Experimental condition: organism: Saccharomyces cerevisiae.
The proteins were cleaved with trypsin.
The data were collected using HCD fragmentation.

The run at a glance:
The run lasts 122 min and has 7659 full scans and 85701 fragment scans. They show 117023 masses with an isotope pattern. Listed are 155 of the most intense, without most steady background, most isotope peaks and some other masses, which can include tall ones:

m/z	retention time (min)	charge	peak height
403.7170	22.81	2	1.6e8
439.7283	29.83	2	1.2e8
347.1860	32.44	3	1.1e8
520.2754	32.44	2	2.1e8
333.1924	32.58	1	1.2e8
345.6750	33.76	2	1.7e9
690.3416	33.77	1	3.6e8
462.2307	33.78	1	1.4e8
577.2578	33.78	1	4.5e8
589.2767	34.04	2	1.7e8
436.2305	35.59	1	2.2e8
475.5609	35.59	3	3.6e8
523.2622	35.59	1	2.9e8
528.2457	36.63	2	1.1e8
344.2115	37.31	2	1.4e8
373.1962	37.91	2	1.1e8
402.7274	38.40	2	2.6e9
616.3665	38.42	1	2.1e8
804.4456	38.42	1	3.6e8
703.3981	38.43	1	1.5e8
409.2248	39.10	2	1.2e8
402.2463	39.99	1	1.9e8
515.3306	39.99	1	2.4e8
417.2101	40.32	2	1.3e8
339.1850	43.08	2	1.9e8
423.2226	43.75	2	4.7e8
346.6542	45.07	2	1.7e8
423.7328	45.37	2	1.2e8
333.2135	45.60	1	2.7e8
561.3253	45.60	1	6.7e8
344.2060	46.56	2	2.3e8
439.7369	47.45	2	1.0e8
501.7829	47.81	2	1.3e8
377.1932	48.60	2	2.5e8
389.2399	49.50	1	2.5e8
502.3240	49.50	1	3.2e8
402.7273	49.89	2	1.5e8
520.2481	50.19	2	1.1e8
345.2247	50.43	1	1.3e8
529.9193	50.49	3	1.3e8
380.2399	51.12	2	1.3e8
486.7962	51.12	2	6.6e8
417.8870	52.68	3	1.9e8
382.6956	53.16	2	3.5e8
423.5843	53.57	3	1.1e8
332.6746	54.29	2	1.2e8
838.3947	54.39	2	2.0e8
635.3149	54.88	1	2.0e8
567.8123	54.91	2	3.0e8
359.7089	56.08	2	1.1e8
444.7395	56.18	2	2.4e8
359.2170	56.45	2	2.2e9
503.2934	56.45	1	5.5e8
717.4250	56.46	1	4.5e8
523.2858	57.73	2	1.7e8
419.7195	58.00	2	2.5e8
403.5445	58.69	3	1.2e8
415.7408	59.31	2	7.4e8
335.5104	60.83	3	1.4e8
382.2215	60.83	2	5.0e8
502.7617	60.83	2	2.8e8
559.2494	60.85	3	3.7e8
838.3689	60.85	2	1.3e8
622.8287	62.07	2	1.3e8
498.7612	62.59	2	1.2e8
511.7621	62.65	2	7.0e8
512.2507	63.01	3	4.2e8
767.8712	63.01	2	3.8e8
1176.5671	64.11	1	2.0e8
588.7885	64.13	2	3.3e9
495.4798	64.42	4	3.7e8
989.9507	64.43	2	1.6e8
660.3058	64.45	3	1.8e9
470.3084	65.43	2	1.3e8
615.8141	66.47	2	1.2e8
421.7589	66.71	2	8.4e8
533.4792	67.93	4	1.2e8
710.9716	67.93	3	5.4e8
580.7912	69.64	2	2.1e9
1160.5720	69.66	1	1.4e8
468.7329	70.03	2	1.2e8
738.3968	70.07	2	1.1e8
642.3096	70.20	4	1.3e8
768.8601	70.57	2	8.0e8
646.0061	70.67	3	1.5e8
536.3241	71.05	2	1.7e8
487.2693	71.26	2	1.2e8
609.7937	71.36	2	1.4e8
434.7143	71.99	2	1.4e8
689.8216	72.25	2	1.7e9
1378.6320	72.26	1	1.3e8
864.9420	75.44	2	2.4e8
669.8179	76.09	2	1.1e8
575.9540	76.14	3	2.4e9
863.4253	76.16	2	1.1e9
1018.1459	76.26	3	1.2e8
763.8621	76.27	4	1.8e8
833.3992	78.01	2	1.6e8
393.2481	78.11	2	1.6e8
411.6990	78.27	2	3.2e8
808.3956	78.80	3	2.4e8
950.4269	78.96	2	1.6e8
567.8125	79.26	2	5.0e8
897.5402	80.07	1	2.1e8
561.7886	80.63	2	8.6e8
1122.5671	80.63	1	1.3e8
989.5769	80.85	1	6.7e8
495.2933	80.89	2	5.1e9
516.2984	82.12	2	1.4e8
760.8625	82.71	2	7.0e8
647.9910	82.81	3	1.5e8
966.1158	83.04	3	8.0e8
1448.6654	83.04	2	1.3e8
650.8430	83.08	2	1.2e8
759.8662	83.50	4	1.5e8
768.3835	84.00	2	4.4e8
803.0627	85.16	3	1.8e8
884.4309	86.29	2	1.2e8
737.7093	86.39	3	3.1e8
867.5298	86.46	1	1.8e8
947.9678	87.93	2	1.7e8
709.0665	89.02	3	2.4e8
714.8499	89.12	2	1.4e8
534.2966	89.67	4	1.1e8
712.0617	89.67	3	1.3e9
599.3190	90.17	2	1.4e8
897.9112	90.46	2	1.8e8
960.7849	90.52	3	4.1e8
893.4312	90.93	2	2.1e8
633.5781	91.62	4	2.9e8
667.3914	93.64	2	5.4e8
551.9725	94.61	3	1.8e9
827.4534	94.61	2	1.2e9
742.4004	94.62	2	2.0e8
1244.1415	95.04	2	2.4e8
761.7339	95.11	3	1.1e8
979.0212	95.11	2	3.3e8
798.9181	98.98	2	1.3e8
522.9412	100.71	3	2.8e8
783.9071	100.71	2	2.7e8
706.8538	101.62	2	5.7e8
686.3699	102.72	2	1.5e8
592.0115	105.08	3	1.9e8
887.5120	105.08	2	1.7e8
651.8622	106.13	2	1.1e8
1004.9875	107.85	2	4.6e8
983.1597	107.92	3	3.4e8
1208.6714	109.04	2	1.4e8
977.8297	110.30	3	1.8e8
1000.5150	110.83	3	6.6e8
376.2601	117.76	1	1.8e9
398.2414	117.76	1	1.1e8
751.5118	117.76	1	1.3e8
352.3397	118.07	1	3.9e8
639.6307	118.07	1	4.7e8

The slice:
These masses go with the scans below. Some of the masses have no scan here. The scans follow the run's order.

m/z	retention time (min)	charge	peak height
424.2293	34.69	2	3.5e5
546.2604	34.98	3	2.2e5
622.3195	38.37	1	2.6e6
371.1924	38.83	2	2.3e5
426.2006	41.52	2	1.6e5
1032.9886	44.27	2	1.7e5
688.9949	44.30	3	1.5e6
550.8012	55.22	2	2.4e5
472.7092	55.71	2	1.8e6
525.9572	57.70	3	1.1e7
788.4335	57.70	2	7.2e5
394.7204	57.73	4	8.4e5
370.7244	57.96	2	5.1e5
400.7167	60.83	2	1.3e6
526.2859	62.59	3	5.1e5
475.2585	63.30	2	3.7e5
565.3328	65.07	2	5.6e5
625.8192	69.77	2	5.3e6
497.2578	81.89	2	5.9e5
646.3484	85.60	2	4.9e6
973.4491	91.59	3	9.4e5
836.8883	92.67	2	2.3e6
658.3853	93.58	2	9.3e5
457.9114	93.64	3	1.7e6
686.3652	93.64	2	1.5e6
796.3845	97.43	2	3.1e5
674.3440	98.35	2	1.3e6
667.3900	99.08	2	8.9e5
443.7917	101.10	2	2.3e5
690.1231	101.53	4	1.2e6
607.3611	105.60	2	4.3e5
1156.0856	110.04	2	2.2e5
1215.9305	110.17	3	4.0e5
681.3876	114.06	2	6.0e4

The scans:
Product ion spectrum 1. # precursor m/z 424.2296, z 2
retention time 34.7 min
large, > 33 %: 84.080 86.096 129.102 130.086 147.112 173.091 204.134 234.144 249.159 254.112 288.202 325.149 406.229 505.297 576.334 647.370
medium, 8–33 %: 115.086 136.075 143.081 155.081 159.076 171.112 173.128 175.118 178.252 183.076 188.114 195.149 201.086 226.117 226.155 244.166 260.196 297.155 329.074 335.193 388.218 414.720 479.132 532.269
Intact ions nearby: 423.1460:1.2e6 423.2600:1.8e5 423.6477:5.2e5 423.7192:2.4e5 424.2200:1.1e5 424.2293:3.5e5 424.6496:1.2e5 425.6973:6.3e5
Peptide: EAAAVATSK
Conf.: secure, 99%
Next best: none
Fragment assignments: 84.080 K-NH3 immonium, 115.086 internal-AA-CO, 129.102 y1-H2O, 130.086 y1-NH3, 143.081 internal-AA, 147.112 y1, 171.112 internal-AV, 173.091 a2, 183.076 b2-H2O, 201.086 b2, 234.144 y2, 254.112 b3-H2O, 325.149 b4-H2O, 335.193 y3, 388.218 y4-H2O, 406.229 y4, 505.297 y5, 576.334 y6, 647.370 y7

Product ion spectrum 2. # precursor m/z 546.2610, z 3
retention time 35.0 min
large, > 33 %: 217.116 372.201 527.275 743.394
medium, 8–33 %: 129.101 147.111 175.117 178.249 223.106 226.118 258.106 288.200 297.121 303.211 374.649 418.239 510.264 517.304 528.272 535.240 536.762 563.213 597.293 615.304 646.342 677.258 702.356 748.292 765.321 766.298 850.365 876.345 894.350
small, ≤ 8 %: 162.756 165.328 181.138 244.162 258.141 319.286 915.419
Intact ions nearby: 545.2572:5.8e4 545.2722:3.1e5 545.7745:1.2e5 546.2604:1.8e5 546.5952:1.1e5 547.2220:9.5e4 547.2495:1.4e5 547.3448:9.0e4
Peptide: EGQEHNAQPEVDRK
Conf.: secure, 99%
Next best: none
Fragment assignments: 129.101 y1-H2O, 147.111 y1, 226.118 internal-QP, 258.106 internal-QE, 297.121 b3-H2O, 303.211 y2, 372.201 y6 2+, 374.649 b7-H2O 2+, 418.239 y3, 517.304 y4, 563.213 b5-H2O, 597.293 y10 2+, 646.342 y5, 677.258 b6-H2O, 743.394 y6, 748.292 b7-H2O, 766.298 b7, 876.345 b8-H2O, 894.350 b8

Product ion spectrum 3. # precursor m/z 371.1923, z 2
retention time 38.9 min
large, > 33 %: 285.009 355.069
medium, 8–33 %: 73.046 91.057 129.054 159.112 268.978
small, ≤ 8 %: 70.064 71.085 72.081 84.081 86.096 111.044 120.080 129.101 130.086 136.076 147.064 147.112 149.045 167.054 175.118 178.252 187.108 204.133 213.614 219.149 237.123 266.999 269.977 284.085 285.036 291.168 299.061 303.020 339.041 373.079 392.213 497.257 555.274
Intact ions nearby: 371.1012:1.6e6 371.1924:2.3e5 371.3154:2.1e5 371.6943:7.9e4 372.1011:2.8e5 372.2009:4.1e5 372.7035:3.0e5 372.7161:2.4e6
Peptide: SVYTSGK
Conf.: probable, 85%
Next best: anything else [outside chance, 15%]
Fragment assignments: 72.081 V immonium, 84.081 K-NH3 immonium, 129.101 y1-H2O, 130.086 y1-NH3, 136.076 Y immonium, 147.112 y1, 159.112 a2, 187.108 b2, 204.133 y2, 291.168 y3, 392.213 y4, 555.274 y5

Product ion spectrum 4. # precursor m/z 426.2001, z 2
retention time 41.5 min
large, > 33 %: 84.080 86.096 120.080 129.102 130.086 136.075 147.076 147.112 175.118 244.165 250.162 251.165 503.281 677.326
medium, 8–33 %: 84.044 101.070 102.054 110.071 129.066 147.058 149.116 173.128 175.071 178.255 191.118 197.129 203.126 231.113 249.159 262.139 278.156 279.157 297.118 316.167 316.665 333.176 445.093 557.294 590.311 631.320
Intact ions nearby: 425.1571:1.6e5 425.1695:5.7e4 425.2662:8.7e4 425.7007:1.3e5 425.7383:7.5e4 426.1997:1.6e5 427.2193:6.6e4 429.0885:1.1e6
Peptide: SSC[+71.0371]GLADK
Conf.: probable, 90%
Next best: none
Fragment assignments: 84.080 K-NH3 immonium, 86.096 L/I immonium, 129.102 y1-H2O, 130.086 y1-NH3, 147.076 a2, 147.112 y1, 175.071 b2, 262.139 y2, 333.176 y3, 503.281 y5, 677.326 y6

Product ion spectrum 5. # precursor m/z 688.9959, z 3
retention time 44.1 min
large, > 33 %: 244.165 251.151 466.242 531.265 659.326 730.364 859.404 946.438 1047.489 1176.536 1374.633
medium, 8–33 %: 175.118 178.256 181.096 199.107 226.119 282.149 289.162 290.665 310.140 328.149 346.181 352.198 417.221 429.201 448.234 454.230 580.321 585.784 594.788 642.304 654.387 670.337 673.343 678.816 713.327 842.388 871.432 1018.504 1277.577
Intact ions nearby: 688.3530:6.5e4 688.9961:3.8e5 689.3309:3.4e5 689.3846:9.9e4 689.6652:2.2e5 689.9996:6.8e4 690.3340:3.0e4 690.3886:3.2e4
Peptide: LHTNPQPTETSEAQNQNR
Conf.: secure, 99%
Next best: none
Fragment assignments: 175.118 y1, 181.096 internal-PT-H2O, 199.107 internal-PT, 226.119 internal-PQ, 251.151 b2, 282.149 b5 2+, 289.162 y2, 310.140 internal-PTE-H2O, 328.149 internal-PTE, 346.181 b6 2+, 352.198 b3, 417.221 y3, 429.201 internal-PTET, 448.234 b4-H2O, 466.242 b4, 531.265 y4, 594.788 b11-H2O 2+, 642.304 y5-NH3, 659.326 y5, 673.343 b6-H2O, 678.816 y12-H2O 2+, 713.327 y6-NH3, 730.364 y6, 842.388 y7-NH3, 859.404 y7, 871.432 b8-H2O, 946.438 y8, 1018.504 b9, 1047.489 y9, 1176.536 y10, 1277.577 y11, 1374.633 y12

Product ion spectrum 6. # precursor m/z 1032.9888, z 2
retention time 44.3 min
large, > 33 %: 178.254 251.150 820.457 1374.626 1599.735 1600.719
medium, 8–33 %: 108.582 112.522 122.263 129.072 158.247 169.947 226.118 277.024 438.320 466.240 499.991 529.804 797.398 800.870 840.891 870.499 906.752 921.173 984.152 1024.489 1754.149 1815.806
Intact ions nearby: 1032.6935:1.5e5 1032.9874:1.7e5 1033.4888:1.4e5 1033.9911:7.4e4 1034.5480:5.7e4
The same neutral mass as scan 5, at another charge and at about the same time. Recurring here: that scan's b2, b4 and y12.
Peptide: LHTNPQPTETSEAQNQNR
Conf.: uncertain, 60%
Next best: anything else [uncertain, 40%]
Fragment assignments: 251.150 b2, 466.240 b4, 1024.489 precursor-NH3 2+, 1374.626 y12, 1599.735 y14

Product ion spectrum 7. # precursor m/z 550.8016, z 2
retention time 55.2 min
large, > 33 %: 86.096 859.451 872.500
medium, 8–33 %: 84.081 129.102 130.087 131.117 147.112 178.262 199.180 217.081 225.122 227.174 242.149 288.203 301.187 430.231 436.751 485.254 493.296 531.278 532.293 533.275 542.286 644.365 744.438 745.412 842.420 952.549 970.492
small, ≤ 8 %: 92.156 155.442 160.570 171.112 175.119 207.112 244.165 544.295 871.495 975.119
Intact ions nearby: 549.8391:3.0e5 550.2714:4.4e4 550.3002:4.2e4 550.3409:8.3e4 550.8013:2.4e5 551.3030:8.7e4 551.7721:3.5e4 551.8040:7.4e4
Peptide: LQNTITEGPK
Conf.: secure, 99%
Next best: none
Fragment assignments: 84.081 K-NH3 immonium, 86.096 L/I immonium, 129.102 y1-H2O, 130.087 y1-NH3, 147.112 y1, 225.122 b2-NH3, 242.149 b2, 244.165 y2, 301.187 y3, 430.231 y4, 485.254 y9-H2O 2+, 531.278 y5, 542.286 precursor-NH3 2+, 644.365 y6, 745.412 y7, 842.420 y8-NH3, 859.451 y8, 970.492 y9-NH3

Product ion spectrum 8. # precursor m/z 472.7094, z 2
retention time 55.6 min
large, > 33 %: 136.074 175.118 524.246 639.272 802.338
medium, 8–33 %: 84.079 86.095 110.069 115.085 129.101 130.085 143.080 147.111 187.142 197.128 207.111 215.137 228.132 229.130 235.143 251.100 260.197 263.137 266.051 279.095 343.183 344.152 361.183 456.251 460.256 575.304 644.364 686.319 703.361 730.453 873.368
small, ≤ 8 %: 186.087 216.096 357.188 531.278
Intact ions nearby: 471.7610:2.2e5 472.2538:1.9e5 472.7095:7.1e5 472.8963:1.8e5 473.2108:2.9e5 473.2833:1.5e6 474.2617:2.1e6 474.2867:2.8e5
Peptide: AAYDYADR
Conf.: secure, 99%
Next best: none
Fragment assignments: 115.085 a2, 136.074 Y immonium, 143.080 b2, 175.118 y1, 251.100 internal-YD-CO, 279.095 internal-YD, 344.152 y3-NH3, 361.183 y3, 524.246 y4, 639.272 y5, 802.338 y6, 873.368 y7

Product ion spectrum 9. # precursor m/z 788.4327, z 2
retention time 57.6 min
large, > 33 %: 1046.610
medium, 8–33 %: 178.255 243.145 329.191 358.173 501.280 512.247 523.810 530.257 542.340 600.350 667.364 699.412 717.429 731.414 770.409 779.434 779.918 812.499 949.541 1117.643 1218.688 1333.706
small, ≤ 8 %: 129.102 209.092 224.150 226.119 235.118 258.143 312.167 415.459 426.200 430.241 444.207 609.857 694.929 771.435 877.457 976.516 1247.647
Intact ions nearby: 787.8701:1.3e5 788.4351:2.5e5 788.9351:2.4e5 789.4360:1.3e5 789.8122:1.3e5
Peptide: NKDTAPHIVVATPGR
Conf.: secure, 99%
Next best: none
Fragment assignments: 226.119 b2-NH3, 235.118 internal-PH, 243.145 b2, 312.167 y3-NH3, 329.191 y3, 358.173 b3, 430.241 y4, 501.280 y5, 512.247 b5-H2O, 523.810 y10 2+, 530.257 b5, 600.350 y6, 609.857 y12 2+, 667.364 y13 2+, 699.412 y7, 731.414 y14 2+, 779.434 precursor-H2O 2+, 779.918 precursor-NH3 2+, 812.499 y8, 877.457 b8, 949.541 y9, 976.516 b9, 1046.610 y10, 1117.643 y11, 1218.688 y12, 1333.706 y13

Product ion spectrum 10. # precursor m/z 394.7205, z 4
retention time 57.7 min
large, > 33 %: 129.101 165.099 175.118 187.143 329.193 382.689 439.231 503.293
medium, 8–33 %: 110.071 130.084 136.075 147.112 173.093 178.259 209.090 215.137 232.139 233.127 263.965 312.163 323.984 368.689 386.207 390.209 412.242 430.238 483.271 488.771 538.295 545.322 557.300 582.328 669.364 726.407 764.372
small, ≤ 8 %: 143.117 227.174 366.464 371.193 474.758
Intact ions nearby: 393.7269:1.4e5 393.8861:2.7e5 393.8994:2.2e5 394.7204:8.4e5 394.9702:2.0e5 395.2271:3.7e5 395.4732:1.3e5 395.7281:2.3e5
Peptide: NKDTAPHIVVATPGR
Conf.: secure, 99%
Next best: none
Fragment assignments: 110.071 H immonium, 165.099 y3 2+, 173.093 internal-TA, 175.118 y1, 232.139 y2, 312.163 y3-NH3, 329.193 y3, 382.689 b7 2+, 430.238 y4, 439.231 b8 2+, 483.271 y5-H2O, 488.771 b9 2+, 538.295 b10 2+, 582.328 y6-H2O, 764.372 b7

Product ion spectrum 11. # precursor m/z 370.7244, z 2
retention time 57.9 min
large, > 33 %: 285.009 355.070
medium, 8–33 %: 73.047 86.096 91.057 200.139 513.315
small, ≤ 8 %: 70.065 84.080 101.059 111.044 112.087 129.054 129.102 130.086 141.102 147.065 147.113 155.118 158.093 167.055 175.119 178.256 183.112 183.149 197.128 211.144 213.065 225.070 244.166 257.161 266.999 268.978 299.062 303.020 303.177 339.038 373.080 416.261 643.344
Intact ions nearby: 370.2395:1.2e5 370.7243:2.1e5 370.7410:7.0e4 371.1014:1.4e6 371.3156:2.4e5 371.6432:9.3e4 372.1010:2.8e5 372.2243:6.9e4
Peptide: NIPIAGR
Conf.: favoured, 70%
Next best: anything else [outside chance, 30%]
Fragment assignments: 70.065 P immonium, 86.096 L/I immonium, 112.087 R-NH3 immonium, 158.093 y1-NH3, 175.119 y1, 200.139 a2, 257.161 y5 2+, 303.177 y3, 416.261 y4, 513.315 y5

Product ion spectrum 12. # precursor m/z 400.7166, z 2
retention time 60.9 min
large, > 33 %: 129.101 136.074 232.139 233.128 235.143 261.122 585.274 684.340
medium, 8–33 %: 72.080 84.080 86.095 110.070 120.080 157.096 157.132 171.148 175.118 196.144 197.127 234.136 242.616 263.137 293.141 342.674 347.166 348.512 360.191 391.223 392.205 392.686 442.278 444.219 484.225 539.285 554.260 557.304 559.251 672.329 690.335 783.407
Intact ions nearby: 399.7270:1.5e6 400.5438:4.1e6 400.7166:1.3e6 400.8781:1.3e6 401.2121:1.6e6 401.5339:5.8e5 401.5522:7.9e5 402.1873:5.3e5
Peptide: KDLPDGR
Conf.: secure, 99%
Next best: none
Fragment assignments: 84.080 K-NH3 immonium, 86.095 L/I immonium, 175.118 y1, 232.139 y2, 347.166 y3, 392.205 precursor-NH3 2+, 444.219 y4, 557.304 y5, 672.329 y6

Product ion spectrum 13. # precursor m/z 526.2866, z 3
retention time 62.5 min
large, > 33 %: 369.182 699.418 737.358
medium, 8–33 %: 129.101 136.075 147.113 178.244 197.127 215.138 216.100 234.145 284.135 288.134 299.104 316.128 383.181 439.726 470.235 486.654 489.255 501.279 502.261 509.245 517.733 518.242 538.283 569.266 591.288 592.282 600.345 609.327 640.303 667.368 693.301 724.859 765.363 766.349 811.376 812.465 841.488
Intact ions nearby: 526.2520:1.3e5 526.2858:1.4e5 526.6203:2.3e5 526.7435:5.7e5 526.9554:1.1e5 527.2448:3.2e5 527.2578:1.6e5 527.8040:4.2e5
Against scan 10, this peptide measures about 0.99 Da heavier. Shifted by that mass, divided by the ion's charge: that scan's b7 to 765.363, b7 2+ to 383.181, b8 2+ to 439.726, b9 2+ to 489.255.
Peptide: N[+0.9840]KDTAPHIVVATPGR
Conf.: favoured, 75%
Next best: anything else [outside chance, 25%]
Fragment assignments: 383.181 b7 2+, 439.726 b8 2+, 489.255 b9 2+, 501.279 y5, 600.345 y6, 667.368 y13 2+, 699.418 y7, 737.358 a7, 765.363 b7

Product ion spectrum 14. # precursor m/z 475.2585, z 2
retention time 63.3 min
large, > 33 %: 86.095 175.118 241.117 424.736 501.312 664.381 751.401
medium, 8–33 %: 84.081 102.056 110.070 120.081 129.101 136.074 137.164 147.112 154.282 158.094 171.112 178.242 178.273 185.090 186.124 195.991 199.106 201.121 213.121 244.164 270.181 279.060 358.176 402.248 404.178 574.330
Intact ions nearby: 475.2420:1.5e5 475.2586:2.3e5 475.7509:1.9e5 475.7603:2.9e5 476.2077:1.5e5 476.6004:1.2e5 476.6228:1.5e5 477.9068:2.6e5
Peptide: TPSYVLNR
Conf.: secure, 99%
Next best: none
Fragment assignments: 86.095 L/I immonium, 136.074 Y immonium, 158.094 y1-NH3, 171.112 a2, 175.118 y1, 185.090 internal-PS, 199.106 b2, 402.248 y3, 424.736 y7 2+, 501.312 y4, 664.381 y5, 751.401 y6

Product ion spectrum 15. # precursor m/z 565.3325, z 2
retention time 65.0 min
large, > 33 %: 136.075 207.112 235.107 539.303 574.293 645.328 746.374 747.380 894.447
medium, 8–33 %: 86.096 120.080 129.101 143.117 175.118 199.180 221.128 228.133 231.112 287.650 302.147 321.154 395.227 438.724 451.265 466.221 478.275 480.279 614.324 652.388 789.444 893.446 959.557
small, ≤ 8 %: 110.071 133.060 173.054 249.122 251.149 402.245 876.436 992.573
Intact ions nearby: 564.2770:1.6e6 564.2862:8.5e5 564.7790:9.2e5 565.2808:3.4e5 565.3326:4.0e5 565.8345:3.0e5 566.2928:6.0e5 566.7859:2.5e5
Peptide: GIGLHIHNIR
Conf.: secure, 99%
Next best: none
Fragment assignments: 86.096 L/I immonium, 110.071 H immonium, 143.117 a2, 175.118 y1, 228.133 b3, 395.227 y6 2+, 402.245 y3, 478.275 b5, 480.279 y8 2+, 539.303 y4, 652.388 y5, 789.444 y6, 959.557 y8

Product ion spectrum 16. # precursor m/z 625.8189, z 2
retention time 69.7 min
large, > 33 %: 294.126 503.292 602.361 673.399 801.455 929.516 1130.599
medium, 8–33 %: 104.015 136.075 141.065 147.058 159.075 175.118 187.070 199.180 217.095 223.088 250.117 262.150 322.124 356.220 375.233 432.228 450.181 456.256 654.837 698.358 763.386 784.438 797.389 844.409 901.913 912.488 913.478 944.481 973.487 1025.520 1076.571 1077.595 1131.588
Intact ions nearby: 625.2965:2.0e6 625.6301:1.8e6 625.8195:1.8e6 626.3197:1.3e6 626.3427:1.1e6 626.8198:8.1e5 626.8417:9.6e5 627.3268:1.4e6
Peptide: C[+71.0371]FQQAVQLSR
Conf.: probable, 90%
Next best: none
Fragment assignments: 147.058 a1, 175.118 y1, 262.150 y2, 294.126 a2, 322.124 b2, 375.233 y3, 450.181 b3, 456.256 y8-H2O 2+, 503.292 y4, 602.361 y5, 673.399 y6, 784.438 y7-NH3, 801.455 y7, 912.488 y8-NH3, 929.516 y8, 1076.571 y9

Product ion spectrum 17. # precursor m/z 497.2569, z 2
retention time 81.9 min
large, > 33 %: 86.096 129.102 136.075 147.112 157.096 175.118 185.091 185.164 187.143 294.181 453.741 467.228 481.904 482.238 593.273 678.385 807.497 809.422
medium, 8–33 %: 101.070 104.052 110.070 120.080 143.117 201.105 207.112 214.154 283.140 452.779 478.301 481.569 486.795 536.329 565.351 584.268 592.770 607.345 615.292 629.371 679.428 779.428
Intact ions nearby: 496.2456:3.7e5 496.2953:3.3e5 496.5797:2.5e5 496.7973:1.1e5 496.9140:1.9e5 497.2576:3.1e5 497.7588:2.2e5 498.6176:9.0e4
Peptide: SPMAEAIFK
Conf.: secure, 99%
Next best: none
Fragment assignments: 86.096 L/I immonium, 104.052 M immonium, 120.080 F immonium, 129.102 y1-H2O, 147.112 y1, 157.096 a2, 185.091 b2, 294.181 y2, 453.741 y8 2+, 478.301 y4, 607.345 y5, 678.385 y6, 809.422 y7

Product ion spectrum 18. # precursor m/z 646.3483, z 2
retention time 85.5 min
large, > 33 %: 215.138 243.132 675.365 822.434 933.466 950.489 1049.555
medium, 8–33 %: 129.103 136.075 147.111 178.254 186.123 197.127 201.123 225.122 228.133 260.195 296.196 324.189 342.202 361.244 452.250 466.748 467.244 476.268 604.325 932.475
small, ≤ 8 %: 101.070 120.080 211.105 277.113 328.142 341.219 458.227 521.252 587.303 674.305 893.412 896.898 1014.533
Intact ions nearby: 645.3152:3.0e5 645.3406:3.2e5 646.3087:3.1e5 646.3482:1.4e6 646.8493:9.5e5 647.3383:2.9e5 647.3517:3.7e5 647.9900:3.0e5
Peptide: ELVQFAQDTLK
Conf.: secure, 99%
Next best: none
Fragment assignments: 101.070 Q immonium, 120.080 F immonium, 129.103 y1-H2O, 147.111 y1, 215.138 a2, 225.122 b2-H2O, 228.133 internal-VQ, 243.132 b2, 260.195 y2, 324.189 b3-H2O, 341.219 internal-LVQ, 342.202 b3, 361.244 y3, 452.250 b4-H2O, 466.748 y8-H2O 2+, 476.268 y4, 587.303 y5-NH3, 604.325 y5, 675.365 y6, 822.434 y7, 932.475 y8-H2O, 933.466 y8-NH3, 950.489 y8, 1049.555 y9

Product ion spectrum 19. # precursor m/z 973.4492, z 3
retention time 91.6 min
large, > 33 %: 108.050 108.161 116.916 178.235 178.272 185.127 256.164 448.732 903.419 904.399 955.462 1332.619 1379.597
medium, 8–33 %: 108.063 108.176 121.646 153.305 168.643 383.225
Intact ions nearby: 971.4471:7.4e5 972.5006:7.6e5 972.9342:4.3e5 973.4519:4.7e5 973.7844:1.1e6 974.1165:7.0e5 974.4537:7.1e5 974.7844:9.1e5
Peptide: unknown

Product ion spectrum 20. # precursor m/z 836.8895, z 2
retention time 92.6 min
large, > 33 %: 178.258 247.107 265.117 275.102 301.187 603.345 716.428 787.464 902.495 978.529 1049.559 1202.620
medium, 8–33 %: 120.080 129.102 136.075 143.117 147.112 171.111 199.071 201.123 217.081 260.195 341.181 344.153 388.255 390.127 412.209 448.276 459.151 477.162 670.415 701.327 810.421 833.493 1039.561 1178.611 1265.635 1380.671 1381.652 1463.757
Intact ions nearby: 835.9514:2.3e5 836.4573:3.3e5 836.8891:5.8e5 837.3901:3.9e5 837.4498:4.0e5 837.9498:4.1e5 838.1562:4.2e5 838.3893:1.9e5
Peptide: EYDSEFDAISQQLK
Conf.: secure, 99%
Next best: none
Fragment assignments: 120.080 F immonium, 129.102 y1-H2O, 136.075 Y immonium, 147.112 y1, 199.071 internal-SE-H2O, 201.123 internal-IS, 217.081 internal-SE, 260.195 y2, 265.117 a2, 275.102 b2-H2O, 344.153 internal-SQQ, 388.255 y3, 390.127 b3-H2O, 477.162 b4-H2O, 603.345 y5, 716.428 y6, 787.464 y7, 902.495 y8, 1049.559 y9, 1178.611 y10, 1265.635 y11, 1380.671 y12

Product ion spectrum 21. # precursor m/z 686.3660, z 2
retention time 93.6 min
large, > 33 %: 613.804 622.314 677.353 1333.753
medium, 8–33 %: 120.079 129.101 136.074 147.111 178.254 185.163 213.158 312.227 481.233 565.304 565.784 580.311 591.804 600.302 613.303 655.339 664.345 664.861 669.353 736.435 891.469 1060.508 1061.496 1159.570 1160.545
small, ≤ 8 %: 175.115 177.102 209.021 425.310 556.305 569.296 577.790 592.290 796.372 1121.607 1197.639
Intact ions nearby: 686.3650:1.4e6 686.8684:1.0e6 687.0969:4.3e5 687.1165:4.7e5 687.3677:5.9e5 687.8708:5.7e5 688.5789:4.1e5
Peptide: VIVILTDVYGNK + a calcium ion in place of two protons (+37.947 Da) (site open)
Conf.: probable, 90%
Next best: none
Fragment assignments: 129.101 y1-H2O, 136.074 Y immonium, 147.111 y1, 185.163 a2, 213.158 b2, 312.227 b3, 425.310 b4, 481.233 y4, 580.311 y5, 677.353 precursor-H2O 2+, 891.469 b8, 1060.508 y9, 1159.570 y10

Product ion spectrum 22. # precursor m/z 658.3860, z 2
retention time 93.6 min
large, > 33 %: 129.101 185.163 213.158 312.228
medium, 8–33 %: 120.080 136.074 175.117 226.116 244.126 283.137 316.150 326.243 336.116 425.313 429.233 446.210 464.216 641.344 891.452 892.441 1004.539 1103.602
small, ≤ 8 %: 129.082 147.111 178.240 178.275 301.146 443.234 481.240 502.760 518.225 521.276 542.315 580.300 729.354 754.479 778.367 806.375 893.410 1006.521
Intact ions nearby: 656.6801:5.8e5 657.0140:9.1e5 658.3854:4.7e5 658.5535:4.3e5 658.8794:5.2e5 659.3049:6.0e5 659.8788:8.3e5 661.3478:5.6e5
Against scan 21, this peptide measures about 55.96 Da lighter. The peaks in common include that scan's b2, b3, b4, y1, y4 and y5. Moved by the same mass: that scan's y9 to 1004.539, y10 to 1103.602.
Peptide: VIVILT[-18.0106]DVYGNK
Conf.: uncertain, 55%
Next best: VIVILTD[-18.0106]VYGNK [outside chance, 35%]
Fragment assignments (top candidate): 129.101 y1-H2O, 136.074 Y immonium, 147.111 y1, 185.163 a2, 213.158 b2, 244.126 y2-NH3, 301.146 y3-NH3, 312.228 b3, 326.243 internal-IVI, 425.313 b4, 464.216 y4-NH3, 481.240 y4, 580.300 y5, 778.367 y7, 891.452 y8, 1004.539 y9, 1103.602 y10

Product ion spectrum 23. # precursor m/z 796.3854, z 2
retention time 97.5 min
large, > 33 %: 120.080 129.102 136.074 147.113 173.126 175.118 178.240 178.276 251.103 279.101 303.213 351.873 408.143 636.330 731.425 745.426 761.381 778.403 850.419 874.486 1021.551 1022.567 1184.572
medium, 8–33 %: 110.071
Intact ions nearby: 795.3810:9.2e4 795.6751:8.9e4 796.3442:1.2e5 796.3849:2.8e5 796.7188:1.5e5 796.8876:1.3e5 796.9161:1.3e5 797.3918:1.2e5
Peptide: DYEYFETILDKR
Conf.: secure, 99%
Next best: none
Fragment assignments: 120.080 F immonium, 136.074 Y immonium, 175.118 y1, 251.103 a2, 279.101 b2, 303.213 y2, 408.143 b3, 874.486 y7, 1021.551 y8

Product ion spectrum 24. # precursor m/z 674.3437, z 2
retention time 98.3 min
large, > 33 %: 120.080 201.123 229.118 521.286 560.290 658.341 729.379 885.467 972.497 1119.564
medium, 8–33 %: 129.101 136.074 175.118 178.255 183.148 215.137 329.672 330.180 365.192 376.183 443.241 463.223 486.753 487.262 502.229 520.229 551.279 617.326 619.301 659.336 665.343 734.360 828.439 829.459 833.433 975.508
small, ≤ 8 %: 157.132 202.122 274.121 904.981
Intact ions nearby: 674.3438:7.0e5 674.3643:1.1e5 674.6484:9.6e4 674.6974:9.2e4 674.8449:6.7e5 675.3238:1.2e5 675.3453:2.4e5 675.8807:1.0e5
Peptide: DLFSGVAHGFAAR
Conf.: secure, 99%
Next best: none
Fragment assignments: 120.080 F immonium, 175.118 y1, 201.123 a2, 229.118 b2, 329.672 y6 2+, 365.192 y7 2+, 376.183 b3, 443.241 y9 2+, 463.223 b4, 486.753 y10 2+, 502.229 b5-H2O, 521.286 y5, 551.279 y11-H2O 2+, 560.290 y11 2+, 619.301 b6, 658.341 y6, 665.343 precursor-H2O 2+, 729.379 y7, 828.439 y8, 885.467 y9, 972.497 y10, 1119.564 y11

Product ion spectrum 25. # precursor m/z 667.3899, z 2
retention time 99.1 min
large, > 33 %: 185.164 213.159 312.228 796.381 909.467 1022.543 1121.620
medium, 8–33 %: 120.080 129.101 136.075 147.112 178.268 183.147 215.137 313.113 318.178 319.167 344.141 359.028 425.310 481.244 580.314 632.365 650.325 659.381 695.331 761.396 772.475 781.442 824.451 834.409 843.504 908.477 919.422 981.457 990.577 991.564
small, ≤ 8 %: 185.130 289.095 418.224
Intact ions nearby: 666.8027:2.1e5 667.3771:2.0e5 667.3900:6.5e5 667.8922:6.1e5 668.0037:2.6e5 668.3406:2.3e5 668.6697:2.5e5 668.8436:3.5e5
Against scan 21, this peptide measures about 37.95 Da lighter. Shared peaks include scan 21's b2, b3, b4, y1, y4 and y5. Moved by the same mass: scan 21's y9 to 1022.543, y10 to 1121.620.
Peptide: VIVILTDVYGNK
Conf.: secure, 99%
Next best: none
Fragment assignments: 129.101 y1-H2O, 136.075 Y immonium, 147.112 y1, 185.164 a2, 213.159 b2, 215.137 internal-LT, 312.228 b3, 318.178 y3, 425.310 b4, 481.244 y4, 580.314 y5, 695.331 y6, 796.381 y7, 909.467 y8, 1022.543 y9, 1121.620 y10

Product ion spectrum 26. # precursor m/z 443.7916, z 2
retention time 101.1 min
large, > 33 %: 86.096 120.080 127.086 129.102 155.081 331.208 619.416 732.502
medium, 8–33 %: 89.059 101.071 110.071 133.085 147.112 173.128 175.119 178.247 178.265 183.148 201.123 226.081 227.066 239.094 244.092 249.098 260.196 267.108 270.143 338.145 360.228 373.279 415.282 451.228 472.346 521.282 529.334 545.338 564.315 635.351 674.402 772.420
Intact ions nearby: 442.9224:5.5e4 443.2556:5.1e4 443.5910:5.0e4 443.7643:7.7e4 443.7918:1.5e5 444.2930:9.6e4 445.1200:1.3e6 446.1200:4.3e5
Peptide: GPLFVLLK
Conf.: secure, 99%
Next best: none
Fragment assignments: 86.096 L/I immonium, 120.080 F immonium, 127.086 a2, 129.102 y1-H2O, 147.112 y1, 155.081 b2, 260.196 y2, 360.228 internal-LFV, 373.279 y3, 415.282 y7 2+, 472.346 y4, 619.416 y5, 732.502 y6

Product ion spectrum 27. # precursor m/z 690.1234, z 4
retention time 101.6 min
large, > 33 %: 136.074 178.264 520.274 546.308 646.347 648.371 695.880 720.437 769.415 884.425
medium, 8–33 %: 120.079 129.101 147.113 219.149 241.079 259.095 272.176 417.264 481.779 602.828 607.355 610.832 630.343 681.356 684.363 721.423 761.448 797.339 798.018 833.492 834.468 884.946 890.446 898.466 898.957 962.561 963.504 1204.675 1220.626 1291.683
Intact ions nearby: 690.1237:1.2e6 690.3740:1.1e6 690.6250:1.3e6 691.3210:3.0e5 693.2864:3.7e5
Peptide: IKDHLLLEEEFVSNSEILKPFEK
Conf.: secure, 99%
Next best: none
Fragment assignments: 120.079 F immonium, 129.101 y1-H2O, 147.113 y1, 417.264 b7 2+, 481.779 b8 2+, 520.274 y4, 546.308 b9 2+, 602.828 y10 2+, 607.355 b5, 610.832 b10 2+, 646.347 y11 2+, 648.371 y5, 684.363 b11 2+, 695.880 y12 2+, 720.437 b6, 761.448 y6, 769.415 y13 2+, 898.466 y15 2+, 962.561 b8, 1291.683 y11

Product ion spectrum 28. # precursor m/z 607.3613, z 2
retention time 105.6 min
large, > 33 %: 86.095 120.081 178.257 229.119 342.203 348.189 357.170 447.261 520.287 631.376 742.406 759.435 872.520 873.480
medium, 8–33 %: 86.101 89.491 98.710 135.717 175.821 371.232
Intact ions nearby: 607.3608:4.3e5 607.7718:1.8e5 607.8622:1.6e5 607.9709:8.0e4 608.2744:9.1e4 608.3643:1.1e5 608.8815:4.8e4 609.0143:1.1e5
Peptide: LDILQAIVNSK
Conf.: secure, 99%
Next best: none
Fragment assignments: 86.095 L/I immonium, 229.119 b2, 342.203 b3, 348.189 y3, 447.261 y4, 631.376 y6, 742.406 y7-NH3, 759.435 y7, 872.520 y8

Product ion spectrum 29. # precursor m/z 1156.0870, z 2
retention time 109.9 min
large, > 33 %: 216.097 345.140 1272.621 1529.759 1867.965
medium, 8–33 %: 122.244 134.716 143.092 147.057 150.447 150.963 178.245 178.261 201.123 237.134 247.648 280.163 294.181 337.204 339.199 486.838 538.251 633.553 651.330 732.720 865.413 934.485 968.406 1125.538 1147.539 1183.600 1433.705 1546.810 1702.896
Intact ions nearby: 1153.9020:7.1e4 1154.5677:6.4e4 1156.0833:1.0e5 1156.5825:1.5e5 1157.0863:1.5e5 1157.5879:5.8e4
Peptide: TNEVPLQGSIFNFNVLDEFK
Conf.: probable, 90%
Next best: none
Fragment assignments: 201.123 internal-SI, 216.097 b2, 294.181 y2, 339.199 internal-PLQ, 345.140 b3, 538.251 y4, 651.330 y5, 934.485 y16 2+, 1272.621 y10, 1529.759 y13, 1867.965 y16

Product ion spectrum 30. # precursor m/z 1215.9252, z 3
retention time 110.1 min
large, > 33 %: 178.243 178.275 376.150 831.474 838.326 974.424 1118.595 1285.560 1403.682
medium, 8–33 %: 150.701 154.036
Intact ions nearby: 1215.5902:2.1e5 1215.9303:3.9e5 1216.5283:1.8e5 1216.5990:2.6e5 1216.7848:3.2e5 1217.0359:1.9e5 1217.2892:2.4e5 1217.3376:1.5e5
Peptide: IPVDDTGM[+15.9949]EPDVC[+71.0371]IIELGGTVGDIESAPFVEALR selected as M+1
Conf.: uncertain, 60%
Next best: anything else [uncertain, 40%]
Fragment assignments: 831.474 y7, 974.424 b9, 1118.595 y10, 1285.560 b12

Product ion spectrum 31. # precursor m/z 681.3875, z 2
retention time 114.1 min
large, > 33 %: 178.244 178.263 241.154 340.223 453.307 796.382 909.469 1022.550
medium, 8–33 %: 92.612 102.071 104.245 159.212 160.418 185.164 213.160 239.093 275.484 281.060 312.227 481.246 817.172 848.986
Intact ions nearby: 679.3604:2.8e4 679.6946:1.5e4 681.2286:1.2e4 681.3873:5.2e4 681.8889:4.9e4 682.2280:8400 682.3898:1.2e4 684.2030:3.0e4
Peptide: [+27.9949]-VIVILTDVYGNK
Conf.: uncertain, 40%
Next best: anything else [uncertain, 60%]
Fragment assignments: 213.160 a2, 241.154 b2, 312.227 a3, 340.223 b3, 453.307 b4, 481.246 y4, 796.382 y7, 909.469 y8, 1022.550 y9

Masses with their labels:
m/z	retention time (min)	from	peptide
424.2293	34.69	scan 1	EAAAVATSK
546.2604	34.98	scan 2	EGQEHNAQPEVDRK
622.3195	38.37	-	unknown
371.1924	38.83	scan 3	SVYTSGK
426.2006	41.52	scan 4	SSC[+71.0371]GLADK
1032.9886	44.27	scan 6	LHTNPQPTETSEAQNQNR (uncertain)
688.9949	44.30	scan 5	LHTNPQPTETSEAQNQNR
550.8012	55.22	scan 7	LQNTITEGPK
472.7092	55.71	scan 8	AAYDYADR
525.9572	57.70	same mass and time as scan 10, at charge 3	NKDTAPHIVVATPGR
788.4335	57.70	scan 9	NKDTAPHIVVATPGR
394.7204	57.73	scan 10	NKDTAPHIVVATPGR
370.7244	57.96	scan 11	NIPIAGR (uncertain)
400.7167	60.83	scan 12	KDLPDGR
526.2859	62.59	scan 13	N[+0.9840]KDTAPHIVVATPGR (uncertain)
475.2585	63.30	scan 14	TPSYVLNR
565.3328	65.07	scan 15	GIGLHIHNIR
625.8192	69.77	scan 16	C[+71.0371]FQQAVQLSR
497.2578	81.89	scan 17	SPMAEAIFK
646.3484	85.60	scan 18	ELVQFAQDTLK
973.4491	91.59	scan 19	unknown
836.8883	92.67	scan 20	EYDSEFDAISQQLK
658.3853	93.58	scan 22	VIVILT[-18.0106]DVYGNK (site uncertain)
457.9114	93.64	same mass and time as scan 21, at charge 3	VIVILTDVYGNK with a calcium ion in place of two protons (+37.947 Da); the site is not settled
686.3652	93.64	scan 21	VIVILTDVYGNK + a calcium ion in place of two protons (+37.947 Da) (site open)
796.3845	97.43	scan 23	DYEYFETILDKR
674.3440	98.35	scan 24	DLFSGVAHGFAAR
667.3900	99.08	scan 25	VIVILTDVYGNK
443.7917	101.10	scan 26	GPLFVLLK
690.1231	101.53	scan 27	IKDHLLLEEEFVSNSEILKPFEK
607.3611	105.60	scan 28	LDILQAIVNSK
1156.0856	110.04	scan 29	TNEVPLQGSIFNFNVLDEFK
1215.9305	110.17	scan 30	IPVDDTGM[+15.9949]EPDVC[+71.0371]IIELGGTVGDIESAPFVEALR selected as M+1 (uncertain)
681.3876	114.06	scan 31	[+27.9949]-VIVILTDVYGNK (only a guess)